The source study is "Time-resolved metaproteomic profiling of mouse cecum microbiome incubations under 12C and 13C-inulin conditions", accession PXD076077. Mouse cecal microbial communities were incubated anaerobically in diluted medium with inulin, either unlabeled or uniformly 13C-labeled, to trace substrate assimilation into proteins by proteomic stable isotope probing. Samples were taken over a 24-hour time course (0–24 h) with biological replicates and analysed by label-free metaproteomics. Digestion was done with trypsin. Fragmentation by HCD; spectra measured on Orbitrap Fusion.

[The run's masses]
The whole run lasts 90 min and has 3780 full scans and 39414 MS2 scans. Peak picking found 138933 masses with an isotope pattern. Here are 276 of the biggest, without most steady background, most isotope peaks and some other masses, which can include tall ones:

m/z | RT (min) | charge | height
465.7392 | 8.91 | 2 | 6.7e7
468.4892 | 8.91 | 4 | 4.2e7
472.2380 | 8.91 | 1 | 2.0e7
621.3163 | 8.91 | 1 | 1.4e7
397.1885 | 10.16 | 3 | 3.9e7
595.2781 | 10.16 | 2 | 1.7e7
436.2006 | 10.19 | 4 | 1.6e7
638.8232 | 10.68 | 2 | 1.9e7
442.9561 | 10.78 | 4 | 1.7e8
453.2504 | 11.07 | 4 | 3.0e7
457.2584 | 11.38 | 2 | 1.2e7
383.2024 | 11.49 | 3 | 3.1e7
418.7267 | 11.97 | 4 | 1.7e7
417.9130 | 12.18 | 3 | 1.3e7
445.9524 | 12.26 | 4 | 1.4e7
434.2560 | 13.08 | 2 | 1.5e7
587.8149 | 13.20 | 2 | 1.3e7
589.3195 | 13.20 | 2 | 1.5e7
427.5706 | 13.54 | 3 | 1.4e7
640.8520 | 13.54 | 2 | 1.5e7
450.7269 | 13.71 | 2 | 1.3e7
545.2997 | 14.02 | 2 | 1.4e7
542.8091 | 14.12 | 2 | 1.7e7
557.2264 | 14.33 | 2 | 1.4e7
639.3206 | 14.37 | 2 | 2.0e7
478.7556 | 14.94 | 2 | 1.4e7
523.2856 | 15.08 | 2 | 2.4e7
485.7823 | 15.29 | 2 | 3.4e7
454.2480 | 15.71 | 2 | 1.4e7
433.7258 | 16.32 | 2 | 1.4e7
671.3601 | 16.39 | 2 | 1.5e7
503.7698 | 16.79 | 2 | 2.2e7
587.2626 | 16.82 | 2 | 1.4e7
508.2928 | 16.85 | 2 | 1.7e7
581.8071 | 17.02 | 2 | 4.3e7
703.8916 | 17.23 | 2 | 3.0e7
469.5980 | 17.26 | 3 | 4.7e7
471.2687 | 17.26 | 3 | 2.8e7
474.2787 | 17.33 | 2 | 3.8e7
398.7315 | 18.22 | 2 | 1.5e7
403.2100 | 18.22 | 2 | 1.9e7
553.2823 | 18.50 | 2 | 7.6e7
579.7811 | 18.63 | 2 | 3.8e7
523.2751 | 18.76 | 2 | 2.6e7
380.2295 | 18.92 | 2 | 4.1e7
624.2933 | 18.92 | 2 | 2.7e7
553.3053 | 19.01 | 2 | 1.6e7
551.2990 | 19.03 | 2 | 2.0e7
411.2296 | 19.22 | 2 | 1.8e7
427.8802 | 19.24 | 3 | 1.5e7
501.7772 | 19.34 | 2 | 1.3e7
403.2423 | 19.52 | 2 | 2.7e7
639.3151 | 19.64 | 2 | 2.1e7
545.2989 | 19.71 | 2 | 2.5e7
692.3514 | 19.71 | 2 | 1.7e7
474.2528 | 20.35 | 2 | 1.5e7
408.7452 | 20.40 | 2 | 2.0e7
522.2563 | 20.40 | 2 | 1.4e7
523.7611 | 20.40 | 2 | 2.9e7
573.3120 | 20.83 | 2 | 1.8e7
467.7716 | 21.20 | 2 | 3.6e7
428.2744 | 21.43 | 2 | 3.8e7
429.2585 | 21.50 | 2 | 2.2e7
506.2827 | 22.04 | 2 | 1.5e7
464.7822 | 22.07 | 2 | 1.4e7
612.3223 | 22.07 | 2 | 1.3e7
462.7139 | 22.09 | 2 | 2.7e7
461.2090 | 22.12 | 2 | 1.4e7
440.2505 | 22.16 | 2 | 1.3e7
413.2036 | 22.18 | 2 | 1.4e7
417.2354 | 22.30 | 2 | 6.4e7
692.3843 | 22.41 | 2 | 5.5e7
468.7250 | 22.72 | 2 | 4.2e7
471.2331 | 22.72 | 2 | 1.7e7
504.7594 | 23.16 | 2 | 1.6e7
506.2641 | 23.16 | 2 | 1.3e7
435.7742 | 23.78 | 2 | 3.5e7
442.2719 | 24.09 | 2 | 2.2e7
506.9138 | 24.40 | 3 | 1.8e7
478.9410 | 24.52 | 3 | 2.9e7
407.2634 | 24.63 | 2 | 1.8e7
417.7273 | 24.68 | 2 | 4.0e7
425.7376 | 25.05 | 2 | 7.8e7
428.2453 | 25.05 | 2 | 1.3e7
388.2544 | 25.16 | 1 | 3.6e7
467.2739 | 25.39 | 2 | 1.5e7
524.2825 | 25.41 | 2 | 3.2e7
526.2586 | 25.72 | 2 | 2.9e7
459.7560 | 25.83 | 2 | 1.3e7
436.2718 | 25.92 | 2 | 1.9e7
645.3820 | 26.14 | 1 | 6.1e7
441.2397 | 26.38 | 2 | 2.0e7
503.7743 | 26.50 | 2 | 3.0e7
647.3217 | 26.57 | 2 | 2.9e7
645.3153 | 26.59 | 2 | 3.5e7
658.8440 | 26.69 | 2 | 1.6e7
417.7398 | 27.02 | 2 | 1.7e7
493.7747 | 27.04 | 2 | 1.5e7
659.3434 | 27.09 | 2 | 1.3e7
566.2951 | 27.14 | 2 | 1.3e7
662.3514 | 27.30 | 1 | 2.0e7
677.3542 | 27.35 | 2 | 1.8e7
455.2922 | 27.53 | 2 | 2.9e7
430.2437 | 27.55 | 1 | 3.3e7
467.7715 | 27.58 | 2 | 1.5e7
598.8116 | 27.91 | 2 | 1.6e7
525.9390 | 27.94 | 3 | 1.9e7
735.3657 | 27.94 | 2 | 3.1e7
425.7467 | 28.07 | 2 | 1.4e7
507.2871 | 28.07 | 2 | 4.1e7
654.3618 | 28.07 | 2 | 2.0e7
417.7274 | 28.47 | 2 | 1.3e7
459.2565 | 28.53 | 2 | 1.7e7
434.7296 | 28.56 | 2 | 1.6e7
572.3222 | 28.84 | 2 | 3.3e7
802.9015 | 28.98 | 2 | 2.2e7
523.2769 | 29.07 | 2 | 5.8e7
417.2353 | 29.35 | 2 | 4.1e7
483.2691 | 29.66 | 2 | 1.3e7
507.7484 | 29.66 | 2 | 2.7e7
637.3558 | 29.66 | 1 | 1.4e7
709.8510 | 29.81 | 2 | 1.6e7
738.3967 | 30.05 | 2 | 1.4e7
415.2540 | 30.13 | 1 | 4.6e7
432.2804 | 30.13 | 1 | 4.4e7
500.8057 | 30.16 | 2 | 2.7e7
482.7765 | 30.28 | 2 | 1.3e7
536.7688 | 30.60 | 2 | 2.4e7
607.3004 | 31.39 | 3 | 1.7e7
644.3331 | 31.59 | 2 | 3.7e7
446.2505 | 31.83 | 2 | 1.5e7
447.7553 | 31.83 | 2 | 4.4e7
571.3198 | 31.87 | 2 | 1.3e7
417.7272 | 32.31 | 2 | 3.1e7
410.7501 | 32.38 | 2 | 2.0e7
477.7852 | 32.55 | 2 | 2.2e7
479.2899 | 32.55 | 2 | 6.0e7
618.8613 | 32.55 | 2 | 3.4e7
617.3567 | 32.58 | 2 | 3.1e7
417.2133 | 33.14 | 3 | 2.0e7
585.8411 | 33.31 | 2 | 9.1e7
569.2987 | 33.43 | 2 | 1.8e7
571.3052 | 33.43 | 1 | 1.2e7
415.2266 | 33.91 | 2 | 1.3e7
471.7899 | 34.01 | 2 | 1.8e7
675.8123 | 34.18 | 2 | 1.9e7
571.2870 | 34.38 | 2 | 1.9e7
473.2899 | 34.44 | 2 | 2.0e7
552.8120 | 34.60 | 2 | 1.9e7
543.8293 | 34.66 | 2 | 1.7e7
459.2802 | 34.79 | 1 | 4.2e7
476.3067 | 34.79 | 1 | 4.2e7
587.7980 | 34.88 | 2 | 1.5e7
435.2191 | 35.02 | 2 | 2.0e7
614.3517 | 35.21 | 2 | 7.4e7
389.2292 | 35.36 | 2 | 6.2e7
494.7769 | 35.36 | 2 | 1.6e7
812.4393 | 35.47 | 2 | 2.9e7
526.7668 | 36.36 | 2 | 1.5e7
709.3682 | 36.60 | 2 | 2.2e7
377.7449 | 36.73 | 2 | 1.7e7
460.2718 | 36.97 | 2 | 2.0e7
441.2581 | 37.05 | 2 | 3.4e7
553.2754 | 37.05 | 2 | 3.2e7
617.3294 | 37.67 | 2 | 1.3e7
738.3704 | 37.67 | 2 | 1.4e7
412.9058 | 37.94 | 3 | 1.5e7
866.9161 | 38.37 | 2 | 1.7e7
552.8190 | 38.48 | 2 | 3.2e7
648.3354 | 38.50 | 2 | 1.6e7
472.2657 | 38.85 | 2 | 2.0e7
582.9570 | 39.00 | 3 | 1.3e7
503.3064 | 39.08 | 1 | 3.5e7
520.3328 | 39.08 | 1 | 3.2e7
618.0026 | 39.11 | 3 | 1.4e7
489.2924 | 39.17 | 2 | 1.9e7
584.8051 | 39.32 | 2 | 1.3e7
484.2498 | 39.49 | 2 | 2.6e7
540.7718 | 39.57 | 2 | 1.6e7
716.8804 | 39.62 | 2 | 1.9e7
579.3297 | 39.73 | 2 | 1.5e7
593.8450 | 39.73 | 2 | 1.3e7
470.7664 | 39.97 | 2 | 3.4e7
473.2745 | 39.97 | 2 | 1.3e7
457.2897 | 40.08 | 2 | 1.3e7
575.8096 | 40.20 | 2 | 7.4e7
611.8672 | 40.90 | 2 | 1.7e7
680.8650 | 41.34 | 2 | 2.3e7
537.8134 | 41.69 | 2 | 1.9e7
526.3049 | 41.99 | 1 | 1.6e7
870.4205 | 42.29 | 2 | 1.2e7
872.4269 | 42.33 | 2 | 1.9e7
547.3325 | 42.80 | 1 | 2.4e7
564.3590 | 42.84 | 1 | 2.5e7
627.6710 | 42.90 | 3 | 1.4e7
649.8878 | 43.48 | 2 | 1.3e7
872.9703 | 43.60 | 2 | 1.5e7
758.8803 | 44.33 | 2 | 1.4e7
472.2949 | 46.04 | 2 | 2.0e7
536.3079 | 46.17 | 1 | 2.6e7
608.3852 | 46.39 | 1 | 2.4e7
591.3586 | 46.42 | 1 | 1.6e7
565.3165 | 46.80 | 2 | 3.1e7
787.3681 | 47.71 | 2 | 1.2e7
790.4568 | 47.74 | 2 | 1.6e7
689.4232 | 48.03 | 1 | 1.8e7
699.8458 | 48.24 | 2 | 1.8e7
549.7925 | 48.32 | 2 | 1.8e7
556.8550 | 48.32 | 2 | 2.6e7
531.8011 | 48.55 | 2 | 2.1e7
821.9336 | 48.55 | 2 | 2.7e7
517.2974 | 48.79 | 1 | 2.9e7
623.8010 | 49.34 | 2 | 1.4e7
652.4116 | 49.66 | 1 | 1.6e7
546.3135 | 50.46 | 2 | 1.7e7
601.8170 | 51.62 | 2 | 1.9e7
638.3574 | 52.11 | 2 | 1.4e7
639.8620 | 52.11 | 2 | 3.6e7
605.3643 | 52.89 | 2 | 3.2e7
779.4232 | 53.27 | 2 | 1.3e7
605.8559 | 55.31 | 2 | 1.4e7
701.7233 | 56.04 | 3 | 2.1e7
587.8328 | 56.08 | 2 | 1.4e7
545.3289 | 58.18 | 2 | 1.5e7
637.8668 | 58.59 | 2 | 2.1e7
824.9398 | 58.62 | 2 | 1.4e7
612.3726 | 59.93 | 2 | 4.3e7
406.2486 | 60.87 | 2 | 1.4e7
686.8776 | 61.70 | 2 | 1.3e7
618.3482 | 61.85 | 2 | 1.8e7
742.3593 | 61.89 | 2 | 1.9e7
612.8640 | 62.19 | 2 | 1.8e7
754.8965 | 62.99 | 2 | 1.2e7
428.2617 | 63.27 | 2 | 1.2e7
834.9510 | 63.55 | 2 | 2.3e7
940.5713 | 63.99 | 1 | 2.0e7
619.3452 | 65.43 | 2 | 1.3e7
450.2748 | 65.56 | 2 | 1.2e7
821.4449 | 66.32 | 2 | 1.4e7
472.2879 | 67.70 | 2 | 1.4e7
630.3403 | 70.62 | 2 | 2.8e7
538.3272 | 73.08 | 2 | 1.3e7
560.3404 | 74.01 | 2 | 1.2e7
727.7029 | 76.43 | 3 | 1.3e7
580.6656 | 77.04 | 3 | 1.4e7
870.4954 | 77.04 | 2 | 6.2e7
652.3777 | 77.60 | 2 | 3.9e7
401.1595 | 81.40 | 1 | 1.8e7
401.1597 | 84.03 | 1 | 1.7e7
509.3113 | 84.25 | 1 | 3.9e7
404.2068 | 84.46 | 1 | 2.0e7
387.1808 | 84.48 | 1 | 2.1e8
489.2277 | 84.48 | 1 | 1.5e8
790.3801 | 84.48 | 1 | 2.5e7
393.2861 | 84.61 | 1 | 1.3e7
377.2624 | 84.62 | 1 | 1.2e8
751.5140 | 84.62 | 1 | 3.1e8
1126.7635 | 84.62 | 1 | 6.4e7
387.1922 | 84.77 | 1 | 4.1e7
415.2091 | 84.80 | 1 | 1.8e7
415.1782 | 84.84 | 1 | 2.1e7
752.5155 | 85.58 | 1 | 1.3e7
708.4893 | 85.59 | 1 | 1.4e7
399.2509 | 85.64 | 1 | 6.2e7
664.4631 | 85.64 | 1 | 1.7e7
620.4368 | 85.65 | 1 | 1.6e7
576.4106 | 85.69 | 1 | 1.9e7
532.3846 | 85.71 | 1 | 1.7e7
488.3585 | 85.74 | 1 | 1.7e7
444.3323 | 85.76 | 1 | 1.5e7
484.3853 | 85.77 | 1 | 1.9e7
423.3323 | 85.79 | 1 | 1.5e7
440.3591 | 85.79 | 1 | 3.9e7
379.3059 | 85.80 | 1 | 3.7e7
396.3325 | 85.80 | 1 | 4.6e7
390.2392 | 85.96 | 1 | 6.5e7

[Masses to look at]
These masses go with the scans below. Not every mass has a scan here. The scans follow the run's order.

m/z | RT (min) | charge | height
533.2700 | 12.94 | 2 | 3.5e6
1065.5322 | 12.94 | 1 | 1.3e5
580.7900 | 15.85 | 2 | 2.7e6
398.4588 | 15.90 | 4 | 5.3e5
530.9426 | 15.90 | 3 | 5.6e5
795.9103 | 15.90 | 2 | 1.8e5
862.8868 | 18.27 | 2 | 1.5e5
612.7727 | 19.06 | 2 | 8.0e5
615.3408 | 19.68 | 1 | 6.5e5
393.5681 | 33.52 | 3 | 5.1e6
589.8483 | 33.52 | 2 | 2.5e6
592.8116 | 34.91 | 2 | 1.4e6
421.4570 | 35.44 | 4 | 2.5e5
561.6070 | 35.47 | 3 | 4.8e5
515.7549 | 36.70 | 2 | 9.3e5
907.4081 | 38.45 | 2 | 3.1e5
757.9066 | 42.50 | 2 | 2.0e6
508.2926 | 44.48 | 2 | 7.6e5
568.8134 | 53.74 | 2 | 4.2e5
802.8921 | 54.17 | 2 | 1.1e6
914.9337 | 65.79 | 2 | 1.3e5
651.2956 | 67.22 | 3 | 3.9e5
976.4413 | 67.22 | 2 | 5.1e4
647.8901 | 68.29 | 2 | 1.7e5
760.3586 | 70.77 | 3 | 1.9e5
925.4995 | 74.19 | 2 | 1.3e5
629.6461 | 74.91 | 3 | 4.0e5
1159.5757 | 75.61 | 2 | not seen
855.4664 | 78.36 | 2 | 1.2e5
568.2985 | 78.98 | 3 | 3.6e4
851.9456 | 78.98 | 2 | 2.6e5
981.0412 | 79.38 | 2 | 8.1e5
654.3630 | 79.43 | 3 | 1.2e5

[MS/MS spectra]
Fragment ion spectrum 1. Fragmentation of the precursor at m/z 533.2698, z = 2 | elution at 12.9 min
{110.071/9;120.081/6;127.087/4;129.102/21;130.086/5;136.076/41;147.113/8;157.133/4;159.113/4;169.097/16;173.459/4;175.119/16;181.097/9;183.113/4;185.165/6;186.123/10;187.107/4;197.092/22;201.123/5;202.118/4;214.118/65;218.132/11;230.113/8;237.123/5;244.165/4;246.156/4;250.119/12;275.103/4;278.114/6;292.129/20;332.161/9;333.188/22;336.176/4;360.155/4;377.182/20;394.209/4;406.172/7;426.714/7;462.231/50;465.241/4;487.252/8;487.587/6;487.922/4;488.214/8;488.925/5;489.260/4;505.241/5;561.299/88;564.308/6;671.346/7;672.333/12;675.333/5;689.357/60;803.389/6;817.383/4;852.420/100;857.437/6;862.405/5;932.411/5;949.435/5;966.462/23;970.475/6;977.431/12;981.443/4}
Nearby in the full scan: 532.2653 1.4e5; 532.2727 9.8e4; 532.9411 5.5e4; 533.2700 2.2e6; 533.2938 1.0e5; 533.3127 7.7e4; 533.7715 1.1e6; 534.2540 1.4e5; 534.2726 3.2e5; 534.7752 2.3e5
Annotation: y1 at 175.119, y2 at 246.156, y3 at 333.188, y4 at 462.231, y5 at 561.299, y6 at 689.357, y7 at 852.420, y7(2+) at 426.714, y8 at 966.462, b2 at 214.118, b3 at 377.182, b4 at 505.241, y6-H2O at 671.346, y6-NH3 at 672.333, y6-H2O(2+) at 336.176, y8-NH3 at 949.435, b2-NH3 at 197.092, b3-NH3 at 360.155, b4-NH3 at 488.214, a2 at 186.123, internal-NY-CO at 250.119, internal-NY at 278.114, internal-YQ at 292.129, internal-NYQ at 406.172, Imm-Y at 136.076
Sequences that fit:
1. VNYQVESAR (prob. 0.99)

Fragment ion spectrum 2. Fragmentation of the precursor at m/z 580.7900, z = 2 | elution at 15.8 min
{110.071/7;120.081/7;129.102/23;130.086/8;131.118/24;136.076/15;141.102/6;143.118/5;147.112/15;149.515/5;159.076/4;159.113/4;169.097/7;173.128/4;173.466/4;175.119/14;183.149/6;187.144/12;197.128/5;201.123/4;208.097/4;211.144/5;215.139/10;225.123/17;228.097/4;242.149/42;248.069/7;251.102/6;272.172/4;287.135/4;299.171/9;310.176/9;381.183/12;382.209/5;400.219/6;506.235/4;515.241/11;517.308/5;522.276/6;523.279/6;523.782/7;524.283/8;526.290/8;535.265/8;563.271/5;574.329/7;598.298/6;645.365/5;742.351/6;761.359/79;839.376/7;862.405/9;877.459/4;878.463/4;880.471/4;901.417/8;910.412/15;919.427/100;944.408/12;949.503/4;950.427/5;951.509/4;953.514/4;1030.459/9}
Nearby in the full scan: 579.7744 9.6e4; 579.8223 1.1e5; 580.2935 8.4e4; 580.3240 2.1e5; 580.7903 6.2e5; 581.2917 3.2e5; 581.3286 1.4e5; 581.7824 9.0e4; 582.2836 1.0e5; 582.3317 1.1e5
Annotation: y1 at 175.119, y4 at 535.265, y6 at 761.359, y6(2+) at 381.183, y7 at 862.405, y8 at 919.427, b2 at 242.149, b3 at 299.171, b4 at 400.219, y8-H2O at 901.417, y9-NH3 at 1030.459, y9-H2O(2+) at 515.241, b2-NH3 at 225.123, b4-H2O at 382.209, internal-GT at 159.076, internal-SL-CO at 173.128, internal-SL at 201.123, internal-C(+57.02)S at 248.069, internal-QGT at 287.135
Sequences that fit:
1. LQGTPEC(+57.02)SLR (prob. 0.99)

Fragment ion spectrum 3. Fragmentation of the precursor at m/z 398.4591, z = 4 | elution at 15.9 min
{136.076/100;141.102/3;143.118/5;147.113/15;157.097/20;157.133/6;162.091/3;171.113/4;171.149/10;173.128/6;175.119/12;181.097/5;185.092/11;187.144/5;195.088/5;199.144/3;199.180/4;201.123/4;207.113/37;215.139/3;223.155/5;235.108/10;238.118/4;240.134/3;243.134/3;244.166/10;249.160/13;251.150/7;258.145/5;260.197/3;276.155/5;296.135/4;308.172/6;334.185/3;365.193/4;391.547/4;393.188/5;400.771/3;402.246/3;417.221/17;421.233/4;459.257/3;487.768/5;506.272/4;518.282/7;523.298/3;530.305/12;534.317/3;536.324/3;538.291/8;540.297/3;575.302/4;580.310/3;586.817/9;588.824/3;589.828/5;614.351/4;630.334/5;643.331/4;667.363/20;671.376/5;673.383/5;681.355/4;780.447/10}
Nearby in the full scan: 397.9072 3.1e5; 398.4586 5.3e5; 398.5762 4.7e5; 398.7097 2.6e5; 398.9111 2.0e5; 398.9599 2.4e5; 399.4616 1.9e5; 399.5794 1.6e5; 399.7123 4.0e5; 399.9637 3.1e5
Annotation: y1 at 175.119, y4 at 417.221, y5 at 530.305, y6 at 667.363, y6(2+) at 334.185, y7 at 780.447, y8(2+) at 459.257, y9(2+) at 487.768, y10(2+) at 538.291, y11(2+) at 586.817, y11(3+) at 391.547, y12(2+) at 630.334, b2 at 235.108, a2 at 207.113, internal-IG-CO at 143.118, internal-PS-CO at 157.097, internal-IG at 171.113, internal-PS at 185.092, internal-GH at 195.088, internal-HL-CO at 223.155, internal-HL at 251.150, internal-TGH at 296.135, internal-GHL at 308.172, internal-PTGH at 393.188, internal-PTGHL at 506.272, internal-PTGHLH at 643.331, Imm-Y at 136.076
Sequences that fit:
1. YAPSPTGHLHIGNAR (prob. 0.99)

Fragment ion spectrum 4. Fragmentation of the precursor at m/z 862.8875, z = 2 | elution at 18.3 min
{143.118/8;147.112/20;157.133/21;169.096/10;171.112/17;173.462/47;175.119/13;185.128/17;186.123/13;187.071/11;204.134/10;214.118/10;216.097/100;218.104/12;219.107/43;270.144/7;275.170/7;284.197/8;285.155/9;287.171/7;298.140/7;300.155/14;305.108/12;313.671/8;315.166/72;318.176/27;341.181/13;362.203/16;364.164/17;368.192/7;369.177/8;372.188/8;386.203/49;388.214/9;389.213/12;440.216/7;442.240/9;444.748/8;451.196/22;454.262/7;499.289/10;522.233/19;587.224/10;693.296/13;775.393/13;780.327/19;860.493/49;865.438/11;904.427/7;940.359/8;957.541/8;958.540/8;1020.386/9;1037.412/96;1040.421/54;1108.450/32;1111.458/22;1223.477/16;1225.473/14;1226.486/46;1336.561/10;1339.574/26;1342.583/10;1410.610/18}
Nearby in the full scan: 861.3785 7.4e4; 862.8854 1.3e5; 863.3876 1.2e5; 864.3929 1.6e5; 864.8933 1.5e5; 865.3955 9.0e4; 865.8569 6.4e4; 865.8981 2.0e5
Annotation: no ion series assigned
Sequences that fit: no confident match

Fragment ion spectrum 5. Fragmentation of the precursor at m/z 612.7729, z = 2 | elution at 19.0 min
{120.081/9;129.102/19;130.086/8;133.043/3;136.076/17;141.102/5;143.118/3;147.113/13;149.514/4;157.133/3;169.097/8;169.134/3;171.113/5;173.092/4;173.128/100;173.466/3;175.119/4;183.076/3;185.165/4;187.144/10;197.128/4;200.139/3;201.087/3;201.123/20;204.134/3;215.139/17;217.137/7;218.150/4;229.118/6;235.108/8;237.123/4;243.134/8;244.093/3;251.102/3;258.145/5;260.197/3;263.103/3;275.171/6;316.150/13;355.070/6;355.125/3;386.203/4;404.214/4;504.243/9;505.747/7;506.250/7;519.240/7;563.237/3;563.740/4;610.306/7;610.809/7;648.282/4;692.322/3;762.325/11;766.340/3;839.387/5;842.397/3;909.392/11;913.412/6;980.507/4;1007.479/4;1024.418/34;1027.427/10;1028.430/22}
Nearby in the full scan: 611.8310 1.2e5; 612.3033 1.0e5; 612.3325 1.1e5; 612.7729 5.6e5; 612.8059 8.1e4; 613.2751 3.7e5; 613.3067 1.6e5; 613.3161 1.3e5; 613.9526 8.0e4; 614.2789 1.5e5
Annotation: y1 at 147.113, y2 at 275.171, y3 at 404.214, y4 at 519.240, y5 at 648.282, y6 at 762.325, y7 at 909.392, y8 at 1024.418, b2 at 201.123, b3 at 316.150, y1-H2O at 129.102, y1-NH3 at 130.086, y2-NH3 at 258.145, y3-H2O at 386.203, a2 at 173.128, internal-ID at 229.118, internal-DF-CO at 235.108, internal-NE at 244.093, internal-DF at 263.103, Imm-F at 120.081
Sequences that fit:
1. SIDFNEDEQK (prob. 0.99)

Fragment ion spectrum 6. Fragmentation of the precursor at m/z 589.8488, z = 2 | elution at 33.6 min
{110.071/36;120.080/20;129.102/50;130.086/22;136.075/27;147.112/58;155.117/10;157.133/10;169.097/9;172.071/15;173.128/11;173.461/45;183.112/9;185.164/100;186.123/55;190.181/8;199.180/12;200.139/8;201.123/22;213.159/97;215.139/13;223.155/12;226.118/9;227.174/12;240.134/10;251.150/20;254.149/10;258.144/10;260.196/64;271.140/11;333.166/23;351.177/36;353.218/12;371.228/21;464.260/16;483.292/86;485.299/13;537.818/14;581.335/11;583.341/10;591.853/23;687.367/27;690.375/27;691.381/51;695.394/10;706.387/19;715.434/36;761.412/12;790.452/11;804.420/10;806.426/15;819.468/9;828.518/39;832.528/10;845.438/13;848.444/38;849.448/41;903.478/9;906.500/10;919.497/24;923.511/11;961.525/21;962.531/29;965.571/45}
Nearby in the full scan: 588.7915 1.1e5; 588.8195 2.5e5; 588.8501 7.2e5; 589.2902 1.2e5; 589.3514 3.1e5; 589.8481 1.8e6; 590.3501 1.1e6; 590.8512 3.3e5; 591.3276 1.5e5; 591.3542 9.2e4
Annotation: y1 at 147.112, y2 at 260.196, y6 at 715.434, y7 at 828.518, y8 at 965.571, y8(2+) at 483.292, b3 at 351.177, b4 at 464.260, b6 at 691.381, b7 at 790.452, b8 at 919.497, y1-H2O at 129.102, y1-NH3 at 130.086, y3-H2O at 371.228, b3-H2O at 333.166, a2 at 186.123, precursor-NH3(2+) at 581.335, internal-IV-CO at 185.164, internal-IV at 213.159, internal-HI-CO at 223.155, internal-HI at 251.150, Imm-H at 110.071
Sequences that fit:
1. NVHINIVEIK (prob. 0.99)

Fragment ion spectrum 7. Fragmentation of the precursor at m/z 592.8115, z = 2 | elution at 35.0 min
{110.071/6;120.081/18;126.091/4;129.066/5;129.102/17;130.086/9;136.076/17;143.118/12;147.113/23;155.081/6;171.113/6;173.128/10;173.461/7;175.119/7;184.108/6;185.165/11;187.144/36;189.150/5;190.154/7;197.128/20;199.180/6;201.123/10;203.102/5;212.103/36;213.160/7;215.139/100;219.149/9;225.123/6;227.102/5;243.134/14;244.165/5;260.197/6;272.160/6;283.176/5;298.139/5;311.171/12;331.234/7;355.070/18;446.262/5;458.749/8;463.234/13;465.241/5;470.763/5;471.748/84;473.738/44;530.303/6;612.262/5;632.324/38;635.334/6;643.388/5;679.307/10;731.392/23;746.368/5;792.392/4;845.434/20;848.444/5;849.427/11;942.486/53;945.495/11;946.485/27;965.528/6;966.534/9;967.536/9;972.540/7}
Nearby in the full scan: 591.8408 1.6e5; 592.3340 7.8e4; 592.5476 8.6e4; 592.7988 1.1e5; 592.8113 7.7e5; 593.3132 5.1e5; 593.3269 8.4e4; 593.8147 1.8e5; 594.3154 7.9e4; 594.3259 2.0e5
Annotation: y1 at 147.113, y2 at 260.197, y3 at 331.234, y4 at 446.262, y6 at 632.324, y7 at 731.392, y8 at 845.434, y9 at 942.486, y9(2+) at 471.748, b2 at 243.134, y1-H2O at 129.102, y1-NH3 at 130.086, y9-NH3(2+) at 463.234, b2-H2O at 225.123, a2 at 215.139, internal-PN-CO at 184.108, internal-PN at 212.103, internal-PNV at 311.171, internal-PNVGED at 612.262
Sequences that fit:
1. EIPNVGEDALK (prob. 0.99)

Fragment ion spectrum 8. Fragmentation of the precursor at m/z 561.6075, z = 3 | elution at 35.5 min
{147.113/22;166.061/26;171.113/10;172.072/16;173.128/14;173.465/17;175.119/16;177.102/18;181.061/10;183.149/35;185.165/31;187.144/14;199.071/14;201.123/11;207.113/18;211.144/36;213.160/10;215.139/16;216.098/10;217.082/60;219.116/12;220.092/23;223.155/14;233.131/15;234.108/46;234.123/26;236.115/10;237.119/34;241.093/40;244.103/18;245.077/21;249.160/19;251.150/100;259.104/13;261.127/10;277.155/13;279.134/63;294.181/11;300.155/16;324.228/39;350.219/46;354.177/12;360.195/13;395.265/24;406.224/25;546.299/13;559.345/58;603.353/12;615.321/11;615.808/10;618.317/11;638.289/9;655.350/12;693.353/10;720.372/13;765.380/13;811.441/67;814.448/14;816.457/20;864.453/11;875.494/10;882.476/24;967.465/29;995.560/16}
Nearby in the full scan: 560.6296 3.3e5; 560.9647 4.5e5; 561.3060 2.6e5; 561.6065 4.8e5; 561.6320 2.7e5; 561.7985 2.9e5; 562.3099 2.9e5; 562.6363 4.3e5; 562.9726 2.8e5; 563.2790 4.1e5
Annotation: y1 at 147.113, y2 at 294.181, y7 at 967.465, y10(2+) at 655.350, b2 at 245.077, y2-NH3 at 277.155, a2 at 217.082
Sequences that fit:
1. DEETLKPHEYFFK (prob. 0.90)

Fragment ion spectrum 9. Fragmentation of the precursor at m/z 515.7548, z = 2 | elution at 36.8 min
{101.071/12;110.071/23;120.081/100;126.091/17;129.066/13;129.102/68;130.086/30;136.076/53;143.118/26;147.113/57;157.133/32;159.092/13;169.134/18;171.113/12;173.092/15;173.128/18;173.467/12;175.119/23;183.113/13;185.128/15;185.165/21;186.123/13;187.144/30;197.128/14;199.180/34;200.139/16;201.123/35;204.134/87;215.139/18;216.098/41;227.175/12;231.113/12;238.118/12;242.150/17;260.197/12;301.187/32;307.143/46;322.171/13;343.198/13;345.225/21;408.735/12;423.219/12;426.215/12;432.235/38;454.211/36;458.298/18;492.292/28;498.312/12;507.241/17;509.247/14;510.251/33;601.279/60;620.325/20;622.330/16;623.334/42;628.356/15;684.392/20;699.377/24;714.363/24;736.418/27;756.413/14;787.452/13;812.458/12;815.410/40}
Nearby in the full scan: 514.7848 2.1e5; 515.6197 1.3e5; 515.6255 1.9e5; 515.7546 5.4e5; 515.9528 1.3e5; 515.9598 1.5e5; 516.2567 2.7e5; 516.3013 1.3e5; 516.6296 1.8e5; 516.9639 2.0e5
Annotation: y1 at 147.113, y2 at 307.143, y3 at 454.211, y4 at 601.279, y5 at 714.363, y6 at 815.410, b2 at 216.098, y1-H2O at 129.102, y1-NH3 at 130.086, precursor-NH3(2+) at 507.241, Imm-F at 120.081
Sequences that fit:
1. TNTLFFC(+57.02)K (prob. 0.99)

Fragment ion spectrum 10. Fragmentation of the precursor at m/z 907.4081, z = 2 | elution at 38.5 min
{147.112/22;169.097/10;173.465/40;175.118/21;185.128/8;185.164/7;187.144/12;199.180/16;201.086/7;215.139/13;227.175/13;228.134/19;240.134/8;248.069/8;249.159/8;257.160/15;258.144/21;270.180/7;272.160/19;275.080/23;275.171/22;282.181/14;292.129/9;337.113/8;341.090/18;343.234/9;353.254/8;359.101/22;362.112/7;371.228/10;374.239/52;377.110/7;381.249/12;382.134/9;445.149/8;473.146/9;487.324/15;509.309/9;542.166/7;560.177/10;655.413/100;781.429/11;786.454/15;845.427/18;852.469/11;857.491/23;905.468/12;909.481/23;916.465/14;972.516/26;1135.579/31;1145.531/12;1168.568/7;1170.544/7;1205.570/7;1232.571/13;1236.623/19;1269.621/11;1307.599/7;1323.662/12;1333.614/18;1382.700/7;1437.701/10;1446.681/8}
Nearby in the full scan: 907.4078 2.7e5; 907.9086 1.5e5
Annotation: no ion series assigned
Sequences that fit: unknown

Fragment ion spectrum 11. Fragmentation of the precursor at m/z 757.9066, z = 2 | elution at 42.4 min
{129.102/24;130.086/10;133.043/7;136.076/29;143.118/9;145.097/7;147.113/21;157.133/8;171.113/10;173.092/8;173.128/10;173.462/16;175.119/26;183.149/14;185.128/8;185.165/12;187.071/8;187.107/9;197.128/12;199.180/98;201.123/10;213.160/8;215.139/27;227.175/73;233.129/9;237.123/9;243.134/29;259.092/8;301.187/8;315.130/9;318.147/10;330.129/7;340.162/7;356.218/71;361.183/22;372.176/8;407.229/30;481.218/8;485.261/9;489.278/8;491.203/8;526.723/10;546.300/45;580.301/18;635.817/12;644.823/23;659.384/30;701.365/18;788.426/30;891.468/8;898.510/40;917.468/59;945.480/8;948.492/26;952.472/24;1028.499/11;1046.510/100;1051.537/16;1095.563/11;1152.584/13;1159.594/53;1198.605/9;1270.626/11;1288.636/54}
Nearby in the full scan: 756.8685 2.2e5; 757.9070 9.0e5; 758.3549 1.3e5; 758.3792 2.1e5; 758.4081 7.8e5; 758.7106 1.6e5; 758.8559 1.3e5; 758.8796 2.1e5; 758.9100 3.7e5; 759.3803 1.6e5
Annotation: y1 at 175.119, y3 at 361.183, y4 at 489.278, y5 at 546.300, y6 at 659.384, y7 at 788.426, y8 at 917.468, y9 at 1046.510, y10 at 1159.594, y10(2+) at 580.301, y11 at 1288.636, y11(2+) at 644.823, y12(2+) at 701.365, b2 at 227.175, b3 at 356.218, y9-H2O at 1028.499, y11-H2O at 1270.626, y11-H2O(2+) at 635.817, a2 at 199.180, internal-GE at 187.071, internal-LE-CO at 215.139, internal-LE at 243.134, internal-EE at 259.092, internal-EIE at 372.176, internal-LEIE at 485.261
Sequences that fit:
1. LLEIEEELGKGER (prob. 0.99)
Probable second peptide in the scan: VAM(+15.99)FVGTSAGEGFVK, 2+, precursor 758.38. Ions: y1 at 147.113, b2 at 171.113, b3 at 318.147, y10 at 952.472, y11 at 1051.537, y12 at 1198.605

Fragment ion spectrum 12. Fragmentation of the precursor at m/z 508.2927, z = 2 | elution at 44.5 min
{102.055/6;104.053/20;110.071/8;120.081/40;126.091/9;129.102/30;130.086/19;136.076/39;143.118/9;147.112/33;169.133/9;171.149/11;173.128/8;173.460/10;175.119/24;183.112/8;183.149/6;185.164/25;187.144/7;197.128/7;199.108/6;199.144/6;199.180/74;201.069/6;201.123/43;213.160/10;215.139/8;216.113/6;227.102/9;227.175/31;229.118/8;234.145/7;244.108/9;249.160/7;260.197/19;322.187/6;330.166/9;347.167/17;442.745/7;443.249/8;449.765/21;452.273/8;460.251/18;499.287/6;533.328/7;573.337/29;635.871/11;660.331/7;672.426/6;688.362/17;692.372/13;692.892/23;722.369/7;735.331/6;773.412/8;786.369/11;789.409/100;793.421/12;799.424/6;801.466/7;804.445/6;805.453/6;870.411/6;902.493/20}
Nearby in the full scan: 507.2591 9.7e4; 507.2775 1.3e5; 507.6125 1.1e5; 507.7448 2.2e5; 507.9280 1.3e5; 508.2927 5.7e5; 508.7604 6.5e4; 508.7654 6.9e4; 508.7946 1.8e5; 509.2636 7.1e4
Annotation: y1 at 175.119, y3 at 347.167, y4 at 460.251, y5 at 573.337, y6 at 688.362, y7 at 789.409, y8 at 902.493, b2 at 227.175, b4 at 443.249, y8-H2O(2+) at 442.745, a2 at 199.180, precursor-H2O(2+) at 499.287, internal-LTD at 330.166
Sequences that fit:
1. ILTDLIGDR (prob. 0.99)

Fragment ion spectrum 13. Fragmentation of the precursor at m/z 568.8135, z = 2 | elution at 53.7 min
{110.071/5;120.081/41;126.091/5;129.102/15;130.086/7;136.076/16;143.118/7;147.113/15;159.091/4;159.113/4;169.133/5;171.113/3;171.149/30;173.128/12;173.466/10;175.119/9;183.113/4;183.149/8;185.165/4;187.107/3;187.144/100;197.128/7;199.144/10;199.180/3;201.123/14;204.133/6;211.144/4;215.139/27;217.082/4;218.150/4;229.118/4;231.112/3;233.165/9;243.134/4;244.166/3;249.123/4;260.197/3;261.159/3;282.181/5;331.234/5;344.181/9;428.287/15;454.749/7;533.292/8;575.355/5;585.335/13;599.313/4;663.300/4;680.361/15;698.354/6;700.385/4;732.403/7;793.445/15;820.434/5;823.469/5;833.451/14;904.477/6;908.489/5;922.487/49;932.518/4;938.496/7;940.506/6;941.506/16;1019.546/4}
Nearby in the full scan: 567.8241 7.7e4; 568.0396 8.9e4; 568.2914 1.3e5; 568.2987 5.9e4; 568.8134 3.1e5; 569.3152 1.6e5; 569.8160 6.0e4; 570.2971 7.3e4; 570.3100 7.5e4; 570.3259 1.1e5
Annotation: y1 at 147.113, y2 at 260.197, y3 at 331.234, y5 at 533.292, y6 at 680.361, y7 at 793.445, y8 at 922.487, b2 at 215.139, b3 at 344.181, y1-H2O at 129.102, y1-NH3 at 130.086, y8-H2O at 904.477, b2-H2O at 197.128, a2 at 187.144, internal-LF-CO at 233.165, internal-IE at 243.134, internal-LF at 261.159, Imm-F at 120.081
Sequences that fit:
1. TIELFSDALK (prob. 0.99)

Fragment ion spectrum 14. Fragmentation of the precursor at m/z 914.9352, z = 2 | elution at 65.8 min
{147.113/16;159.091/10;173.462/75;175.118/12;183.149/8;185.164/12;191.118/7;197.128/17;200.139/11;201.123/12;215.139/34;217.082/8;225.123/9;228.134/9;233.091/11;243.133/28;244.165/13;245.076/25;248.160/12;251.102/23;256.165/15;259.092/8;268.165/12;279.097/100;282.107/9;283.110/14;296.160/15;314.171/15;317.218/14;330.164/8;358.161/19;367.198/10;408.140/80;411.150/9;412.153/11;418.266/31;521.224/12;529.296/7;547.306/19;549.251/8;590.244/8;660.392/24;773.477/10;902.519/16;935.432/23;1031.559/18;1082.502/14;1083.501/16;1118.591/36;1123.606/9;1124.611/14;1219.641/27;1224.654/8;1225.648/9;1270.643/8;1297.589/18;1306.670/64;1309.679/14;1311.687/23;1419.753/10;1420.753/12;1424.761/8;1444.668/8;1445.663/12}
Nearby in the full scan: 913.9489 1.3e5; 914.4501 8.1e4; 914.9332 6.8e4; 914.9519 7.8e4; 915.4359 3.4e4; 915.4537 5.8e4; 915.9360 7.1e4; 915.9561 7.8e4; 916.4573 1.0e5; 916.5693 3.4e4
Annotation: y1 at 147.113, y2 at 248.160, y5 at 549.251, y9 at 935.432, y10 at 1082.502, y12 at 1297.589, y13 at 1444.668, b2 at 243.133, b3 at 314.171, b2-H2O at 225.123, b3-H2O at 296.160, b4-H2O at 367.198, a2 at 215.139, y10+i at 1083.501, y13+i at 1445.663
Sequences that fit:
1. ELAAFSQFGSELDADTK (prob. 0.99)

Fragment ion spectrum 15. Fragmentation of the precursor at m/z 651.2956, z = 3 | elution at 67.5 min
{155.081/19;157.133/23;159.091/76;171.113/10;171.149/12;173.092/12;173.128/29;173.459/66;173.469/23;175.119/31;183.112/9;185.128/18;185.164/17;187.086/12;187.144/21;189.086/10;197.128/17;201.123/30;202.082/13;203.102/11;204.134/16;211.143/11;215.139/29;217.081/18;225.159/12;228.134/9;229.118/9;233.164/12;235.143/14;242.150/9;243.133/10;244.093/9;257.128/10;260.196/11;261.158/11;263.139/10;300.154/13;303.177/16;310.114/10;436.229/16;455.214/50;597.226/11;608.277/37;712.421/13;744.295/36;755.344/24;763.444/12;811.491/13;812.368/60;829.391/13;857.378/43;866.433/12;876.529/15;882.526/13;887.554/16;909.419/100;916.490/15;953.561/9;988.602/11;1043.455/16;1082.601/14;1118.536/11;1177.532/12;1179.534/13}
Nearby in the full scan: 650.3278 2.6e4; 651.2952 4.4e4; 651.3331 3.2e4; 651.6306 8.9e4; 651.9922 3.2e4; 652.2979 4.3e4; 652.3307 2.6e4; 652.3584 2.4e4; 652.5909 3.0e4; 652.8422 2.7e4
Annotation: y1 at 175.119, y3 at 436.229, y5 at 608.277, y6 at 755.344, y7 at 812.368, y8 at 909.419, y8(2+) at 455.214, b2 at 217.081, b6 at 597.226, b7 at 744.295, b8 at 857.378, b9 at 1043.455, a2 at 189.086, internal-PG at 155.081, internal-FI-CO at 233.164, internal-ADG at 244.093, internal-FI at 261.158, internal-DGH at 310.114, Imm-W at 159.091
Sequences that fit:
1. TDADGHFIWPGFGDNFR (prob. 0.99)

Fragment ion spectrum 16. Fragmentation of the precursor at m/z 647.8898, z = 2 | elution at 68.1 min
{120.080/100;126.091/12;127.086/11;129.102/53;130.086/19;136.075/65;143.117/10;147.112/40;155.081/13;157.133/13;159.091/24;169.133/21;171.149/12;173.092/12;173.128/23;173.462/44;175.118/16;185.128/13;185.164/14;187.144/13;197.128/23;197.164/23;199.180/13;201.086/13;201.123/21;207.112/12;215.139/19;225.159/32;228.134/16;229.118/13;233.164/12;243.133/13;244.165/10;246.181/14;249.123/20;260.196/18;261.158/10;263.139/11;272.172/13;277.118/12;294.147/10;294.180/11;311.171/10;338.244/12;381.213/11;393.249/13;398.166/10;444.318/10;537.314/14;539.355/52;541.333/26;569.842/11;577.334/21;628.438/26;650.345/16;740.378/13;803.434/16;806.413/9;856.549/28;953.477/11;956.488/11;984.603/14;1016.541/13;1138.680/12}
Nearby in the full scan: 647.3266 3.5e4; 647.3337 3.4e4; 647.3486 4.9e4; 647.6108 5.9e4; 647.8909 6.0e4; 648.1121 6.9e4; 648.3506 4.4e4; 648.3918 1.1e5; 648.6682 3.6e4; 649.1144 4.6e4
Annotation: y1 at 147.112, y2 at 260.196, y4 at 444.318, y6 at 628.438, y8 at 856.549, y9 at 984.603, y10(2+) at 541.333, y11 at 1138.680, y11(2+) at 569.842, b4 at 311.171, y1-NH3 at 130.086, a2 at 129.102, internal-GPQD at 398.166
Sequences that fit:
1. GVGPQDIAIAIIK (prob. 0.99)

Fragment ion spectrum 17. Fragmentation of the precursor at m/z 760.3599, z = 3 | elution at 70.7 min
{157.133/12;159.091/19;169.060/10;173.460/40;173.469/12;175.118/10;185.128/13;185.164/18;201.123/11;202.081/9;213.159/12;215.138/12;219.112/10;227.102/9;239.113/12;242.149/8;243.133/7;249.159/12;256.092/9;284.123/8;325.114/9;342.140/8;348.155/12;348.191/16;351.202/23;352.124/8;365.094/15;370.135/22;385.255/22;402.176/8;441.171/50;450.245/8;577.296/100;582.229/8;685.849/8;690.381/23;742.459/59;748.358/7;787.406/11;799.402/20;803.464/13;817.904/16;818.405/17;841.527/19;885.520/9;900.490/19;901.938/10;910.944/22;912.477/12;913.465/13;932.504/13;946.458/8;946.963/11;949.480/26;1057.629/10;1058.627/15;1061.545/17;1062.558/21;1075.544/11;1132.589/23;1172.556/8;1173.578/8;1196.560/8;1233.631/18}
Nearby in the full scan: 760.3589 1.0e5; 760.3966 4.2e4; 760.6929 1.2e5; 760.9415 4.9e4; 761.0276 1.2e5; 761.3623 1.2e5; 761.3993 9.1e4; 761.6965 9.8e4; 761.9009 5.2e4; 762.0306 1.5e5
Annotation: y3 at 351.202, y5 at 577.296, y6 at 690.381, y7 at 803.464, y8 at 932.504, y9 at 1061.545, y10 at 1132.589, y11 at 1233.631, y12(2+) at 685.849, y14(2+) at 817.904, y15(2+) at 910.944, y16(2+) at 946.458, y15-H2O(2+) at 901.938, b2-H2O at 169.060, b3-H2O at 256.092, b4-H2O at 370.135, b5-H2O at 441.171, internal-PEG at 284.123, internal-YTH at 402.176, Imm-W at 159.091, y14(2+)+i at 818.405, y16(2+)+i at 946.963
Sequences that fit:
1. EGSNAWYTHTAEELLPEGFK (prob. 0.99)

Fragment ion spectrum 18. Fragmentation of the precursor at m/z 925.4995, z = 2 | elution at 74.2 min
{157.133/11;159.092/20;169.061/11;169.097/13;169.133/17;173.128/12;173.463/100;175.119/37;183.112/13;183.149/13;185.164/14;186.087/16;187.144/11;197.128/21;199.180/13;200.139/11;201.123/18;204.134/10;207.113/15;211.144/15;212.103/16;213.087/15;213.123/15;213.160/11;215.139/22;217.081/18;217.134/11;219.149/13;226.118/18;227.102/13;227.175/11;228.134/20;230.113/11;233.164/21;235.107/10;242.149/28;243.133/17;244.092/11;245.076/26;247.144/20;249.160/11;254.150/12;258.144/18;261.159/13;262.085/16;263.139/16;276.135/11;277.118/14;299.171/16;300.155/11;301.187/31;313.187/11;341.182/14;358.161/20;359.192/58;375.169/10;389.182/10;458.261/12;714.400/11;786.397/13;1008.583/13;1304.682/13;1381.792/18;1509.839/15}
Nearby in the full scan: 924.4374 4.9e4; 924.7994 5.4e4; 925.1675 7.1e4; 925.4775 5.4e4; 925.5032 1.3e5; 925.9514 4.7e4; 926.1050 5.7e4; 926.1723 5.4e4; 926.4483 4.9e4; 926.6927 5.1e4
Annotation: y3 at 359.192, y4 at 458.261, y12 at 1304.682, b2 at 247.144, y3-H2O at 341.182, a2 at 219.149
Sequences that fit:
1. VFQGLSGLTNNLFVPDK selected as M+1 (prob. 0.75)

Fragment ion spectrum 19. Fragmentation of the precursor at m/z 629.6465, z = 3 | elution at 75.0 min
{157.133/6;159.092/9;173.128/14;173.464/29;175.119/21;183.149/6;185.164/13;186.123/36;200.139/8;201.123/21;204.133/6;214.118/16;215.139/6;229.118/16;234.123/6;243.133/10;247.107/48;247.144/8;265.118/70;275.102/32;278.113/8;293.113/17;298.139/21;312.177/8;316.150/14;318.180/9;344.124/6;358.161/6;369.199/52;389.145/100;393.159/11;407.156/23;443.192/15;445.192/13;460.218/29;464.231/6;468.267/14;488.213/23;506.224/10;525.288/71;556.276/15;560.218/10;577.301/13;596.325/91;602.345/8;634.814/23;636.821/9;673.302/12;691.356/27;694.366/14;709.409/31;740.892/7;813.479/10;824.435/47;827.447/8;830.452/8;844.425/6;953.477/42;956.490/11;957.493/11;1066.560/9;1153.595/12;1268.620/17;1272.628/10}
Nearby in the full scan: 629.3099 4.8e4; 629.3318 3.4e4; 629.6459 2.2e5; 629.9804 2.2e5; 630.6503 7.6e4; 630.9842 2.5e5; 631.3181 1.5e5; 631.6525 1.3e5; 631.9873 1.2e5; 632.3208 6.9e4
Annotation: y1 at 175.119, y2 at 312.177, y3 at 369.199, y4 at 468.267, y5 at 525.288, y6 at 596.325, y7 at 709.409, y8 at 824.435, y9 at 953.477, y10 at 1066.560, y11 at 1153.595, y11(2+) at 577.301, y12 at 1268.620, y12(2+) at 634.814, y13(2+) at 691.356, y14(2+) at 740.892, b2 at 293.113, b3 at 407.156, b4 at 506.224, b2-H2O at 275.102, b3-H2O at 389.145, b4-H2O at 488.213, a2 at 265.118, internal-SL-CO at 173.128, internal-NV-CO at 186.123, internal-SL at 201.123, internal-NV at 214.118, internal-LE-CO at 215.139, internal-ID at 229.118, internal-LE at 243.133, internal-YN at 278.113, internal-IDS-H2O at 298.139, internal-IDS at 316.150, internal-LED at 358.161, internal-DSLE at 445.192
Sequences that fit:
1. EYNVIDSLEDIAGVGHR (prob. 0.99)

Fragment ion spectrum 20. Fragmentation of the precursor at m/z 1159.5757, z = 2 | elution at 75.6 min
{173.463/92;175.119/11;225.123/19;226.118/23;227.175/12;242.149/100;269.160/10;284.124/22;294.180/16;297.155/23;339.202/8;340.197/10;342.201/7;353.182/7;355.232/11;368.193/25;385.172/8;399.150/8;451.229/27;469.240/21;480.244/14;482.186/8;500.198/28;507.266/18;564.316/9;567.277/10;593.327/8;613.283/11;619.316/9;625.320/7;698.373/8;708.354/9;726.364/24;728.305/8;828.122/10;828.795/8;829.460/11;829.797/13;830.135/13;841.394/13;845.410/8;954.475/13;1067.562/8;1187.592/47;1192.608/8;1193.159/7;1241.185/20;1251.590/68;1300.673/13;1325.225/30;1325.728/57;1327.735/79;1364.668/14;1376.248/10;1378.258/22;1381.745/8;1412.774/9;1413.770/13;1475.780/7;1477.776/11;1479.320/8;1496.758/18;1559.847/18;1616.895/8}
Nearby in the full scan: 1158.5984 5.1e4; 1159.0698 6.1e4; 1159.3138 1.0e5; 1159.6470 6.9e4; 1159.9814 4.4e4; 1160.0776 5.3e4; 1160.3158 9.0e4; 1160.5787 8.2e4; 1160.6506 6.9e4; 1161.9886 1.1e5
Annotation: y2 at 294.180, y4 at 480.244, y5 at 593.327, y6 at 708.354, y11 at 1251.590, y12 at 1364.668, b2 at 227.175, b3 at 342.201, b6 at 625.320, b7 at 726.364, b8 at 841.394, b9 at 954.475, b10 at 1067.562, y11-CH4SO at 1187.592, y12-CH4SO at 1300.673, a7 at 698.373
Sequences that fit:
1. ILDPGETDILPGELM(+15.99)DIGEFK (prob. 0.98)

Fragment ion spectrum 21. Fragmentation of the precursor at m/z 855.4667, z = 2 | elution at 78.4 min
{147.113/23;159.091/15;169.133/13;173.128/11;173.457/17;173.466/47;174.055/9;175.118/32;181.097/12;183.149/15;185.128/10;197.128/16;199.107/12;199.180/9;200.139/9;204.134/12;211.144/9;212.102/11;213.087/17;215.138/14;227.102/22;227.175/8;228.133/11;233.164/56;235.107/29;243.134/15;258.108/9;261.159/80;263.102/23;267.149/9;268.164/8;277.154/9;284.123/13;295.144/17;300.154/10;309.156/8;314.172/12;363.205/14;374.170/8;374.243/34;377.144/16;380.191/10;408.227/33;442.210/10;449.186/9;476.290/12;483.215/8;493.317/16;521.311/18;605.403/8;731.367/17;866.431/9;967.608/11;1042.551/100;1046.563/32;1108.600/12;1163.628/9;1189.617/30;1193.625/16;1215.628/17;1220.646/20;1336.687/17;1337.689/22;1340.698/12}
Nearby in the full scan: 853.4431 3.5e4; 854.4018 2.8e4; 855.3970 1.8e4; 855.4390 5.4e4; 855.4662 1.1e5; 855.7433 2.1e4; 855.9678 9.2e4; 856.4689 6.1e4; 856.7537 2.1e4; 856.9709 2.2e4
Annotation: y1 at 175.118, y7 at 731.367, y10 at 1042.551, y11 at 1189.617, y12 at 1336.687, b2 at 261.159, b3 at 374.243, b4 at 521.311, a2 at 233.164, a4 at 493.317, internal-GPI at 268.164, internal-LFF at 408.227, y12+i at 1337.689
Sequences that fit:
1. FLLFFPTISSGPIDR (prob. 0.30)
2. FLLFFPTLSSGPIDR (prob. 0.30)
3. FILFFPTLSSGPIDR (prob. 0.30)

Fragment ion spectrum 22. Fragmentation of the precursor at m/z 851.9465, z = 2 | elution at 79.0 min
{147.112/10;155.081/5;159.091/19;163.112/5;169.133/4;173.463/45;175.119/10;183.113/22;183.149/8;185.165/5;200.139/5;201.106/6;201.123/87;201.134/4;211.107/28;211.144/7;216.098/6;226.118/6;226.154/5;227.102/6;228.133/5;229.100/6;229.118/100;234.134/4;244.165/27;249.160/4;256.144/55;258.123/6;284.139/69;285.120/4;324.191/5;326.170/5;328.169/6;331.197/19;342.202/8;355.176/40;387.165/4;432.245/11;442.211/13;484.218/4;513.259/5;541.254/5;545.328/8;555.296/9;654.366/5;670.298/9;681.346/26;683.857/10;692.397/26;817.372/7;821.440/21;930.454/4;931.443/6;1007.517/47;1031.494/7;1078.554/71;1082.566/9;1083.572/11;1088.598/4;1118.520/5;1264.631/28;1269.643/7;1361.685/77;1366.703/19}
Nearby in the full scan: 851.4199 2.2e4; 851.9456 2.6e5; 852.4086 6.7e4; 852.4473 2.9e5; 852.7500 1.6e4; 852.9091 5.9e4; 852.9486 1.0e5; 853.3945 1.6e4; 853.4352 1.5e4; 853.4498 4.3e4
Annotation: y1 at 147.112, y2 at 244.165, y3 at 331.197, y4 at 432.245, y5 at 545.328, y6 at 692.397, y7 at 821.440, y8 at 1007.517, y9 at 1078.554, y10 at 1264.631, y11 at 1361.685, y11(2+) at 681.346, b2 at 229.118, b3 at 342.202, y2-H2O at 226.154, b2-H2O at 211.107, b3-H2O at 324.191, a2 at 201.123, internal-IP-CO at 183.149, internal-IP at 211.144, internal-PW-CO at 256.144, internal-WA at 258.123, internal-PW at 284.139, internal-PWA at 355.176, internal-AWE at 387.165, internal-PWAW at 541.254, internal-PWAWE at 670.298, Imm-W at 159.091
Sequences that fit:
1. EVIPWAWEFLTSPK (prob. 0.99)

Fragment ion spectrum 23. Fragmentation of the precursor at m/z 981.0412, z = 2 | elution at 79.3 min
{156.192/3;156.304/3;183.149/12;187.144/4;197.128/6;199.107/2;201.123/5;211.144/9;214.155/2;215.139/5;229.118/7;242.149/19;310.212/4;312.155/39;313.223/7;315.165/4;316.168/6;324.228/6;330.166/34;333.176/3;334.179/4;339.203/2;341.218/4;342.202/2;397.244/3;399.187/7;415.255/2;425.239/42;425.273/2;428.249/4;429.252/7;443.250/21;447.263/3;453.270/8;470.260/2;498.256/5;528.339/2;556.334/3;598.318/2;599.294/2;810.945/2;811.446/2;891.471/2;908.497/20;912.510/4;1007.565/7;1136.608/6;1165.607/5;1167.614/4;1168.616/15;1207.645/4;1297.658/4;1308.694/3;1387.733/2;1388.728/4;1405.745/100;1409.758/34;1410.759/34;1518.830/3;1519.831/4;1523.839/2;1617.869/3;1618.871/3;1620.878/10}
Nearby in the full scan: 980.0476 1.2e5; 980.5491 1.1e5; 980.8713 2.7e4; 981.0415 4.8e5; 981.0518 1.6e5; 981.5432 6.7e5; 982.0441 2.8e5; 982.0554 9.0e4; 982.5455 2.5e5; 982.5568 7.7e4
Annotation: y4 at 599.294, y6 at 811.446, y7 at 908.497, y8 at 1007.565, y9 at 1136.608, y10 at 1207.645, y11 at 1308.694, y12 at 1405.745, y13 at 1518.830, b2 at 229.118, b3 at 330.166, b4 at 443.250, b5 at 556.334, y7-NH3 at 891.471, y12-H2O at 1387.733, y12-NH3 at 1388.728, b3-H2O at 312.155, b4-H2O at 425.239, a2 at 201.123, a4 at 415.255, a5 at 528.339, internal-IP-CO at 183.149, internal-LT-CO at 187.144, internal-VP at 197.128, internal-PT at 199.107, internal-IP at 211.144, internal-LT at 215.139, internal-VPL at 310.212, internal-LIP at 324.228, internal-PTAE at 399.187, internal-TLIP at 425.273, internal-PTAEV at 498.256, y13+i at 1519.831
Sequences that fit:
1. DLTLIPTAEVPLVNYFR (prob. 0.99)

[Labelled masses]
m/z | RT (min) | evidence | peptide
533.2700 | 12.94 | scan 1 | VNYQVESAR
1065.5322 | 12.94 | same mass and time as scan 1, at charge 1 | VNYQVESAR
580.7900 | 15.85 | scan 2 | LQGTPEC(+57.02)SLR
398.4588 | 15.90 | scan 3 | YAPSPTGHLHIGNAR
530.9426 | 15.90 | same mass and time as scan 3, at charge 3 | YAPSPTGHLHIGNAR
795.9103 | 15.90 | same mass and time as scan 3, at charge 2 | YAPSPTGHLHIGNAR
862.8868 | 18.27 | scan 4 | unassigned
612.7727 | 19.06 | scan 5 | SIDFNEDEQK
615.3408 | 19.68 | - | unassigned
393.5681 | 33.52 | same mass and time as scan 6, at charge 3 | NVHINIVEIK
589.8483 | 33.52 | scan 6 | NVHINIVEIK
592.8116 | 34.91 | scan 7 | EIPNVGEDALK
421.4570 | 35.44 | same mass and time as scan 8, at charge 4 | DEETLKPHEYFFK
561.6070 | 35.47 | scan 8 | DEETLKPHEYFFK
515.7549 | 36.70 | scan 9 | TNTLFFC(+57.02)K
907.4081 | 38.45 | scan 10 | unassigned
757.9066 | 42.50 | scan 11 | LLEIEEELGKGER
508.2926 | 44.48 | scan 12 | ILTDLIGDR
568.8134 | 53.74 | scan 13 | TIELFSDALK
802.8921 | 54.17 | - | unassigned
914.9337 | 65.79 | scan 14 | ELAAFSQFGSELDADTK
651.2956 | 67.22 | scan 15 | TDADGHFIWPGFGDNFR
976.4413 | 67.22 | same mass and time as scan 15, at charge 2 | TDADGHFIWPGFGDNFR
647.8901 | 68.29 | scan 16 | GVGPQDIAIAIIK
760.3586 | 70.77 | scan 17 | EGSNAWYTHTAEELLPEGFK
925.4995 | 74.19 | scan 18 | VFQGLSGLTNNLFVPDK selected as M+1 (uncertain)
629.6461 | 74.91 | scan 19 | EYNVIDSLEDIAGVGHR
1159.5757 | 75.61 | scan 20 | ILDPGETDILPGELM(+15.99)DIGEFK
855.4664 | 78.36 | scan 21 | FLLFFPTISSGPIDR (I or L uncertain)
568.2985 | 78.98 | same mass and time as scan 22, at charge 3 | EVIPWAWEFLTSPK
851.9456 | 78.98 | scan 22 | EVIPWAWEFLTSPK
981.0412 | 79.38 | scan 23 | DLTLIPTAEVPLVNYFR
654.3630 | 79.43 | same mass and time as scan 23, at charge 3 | DLTLIPTAEVPLVNYFR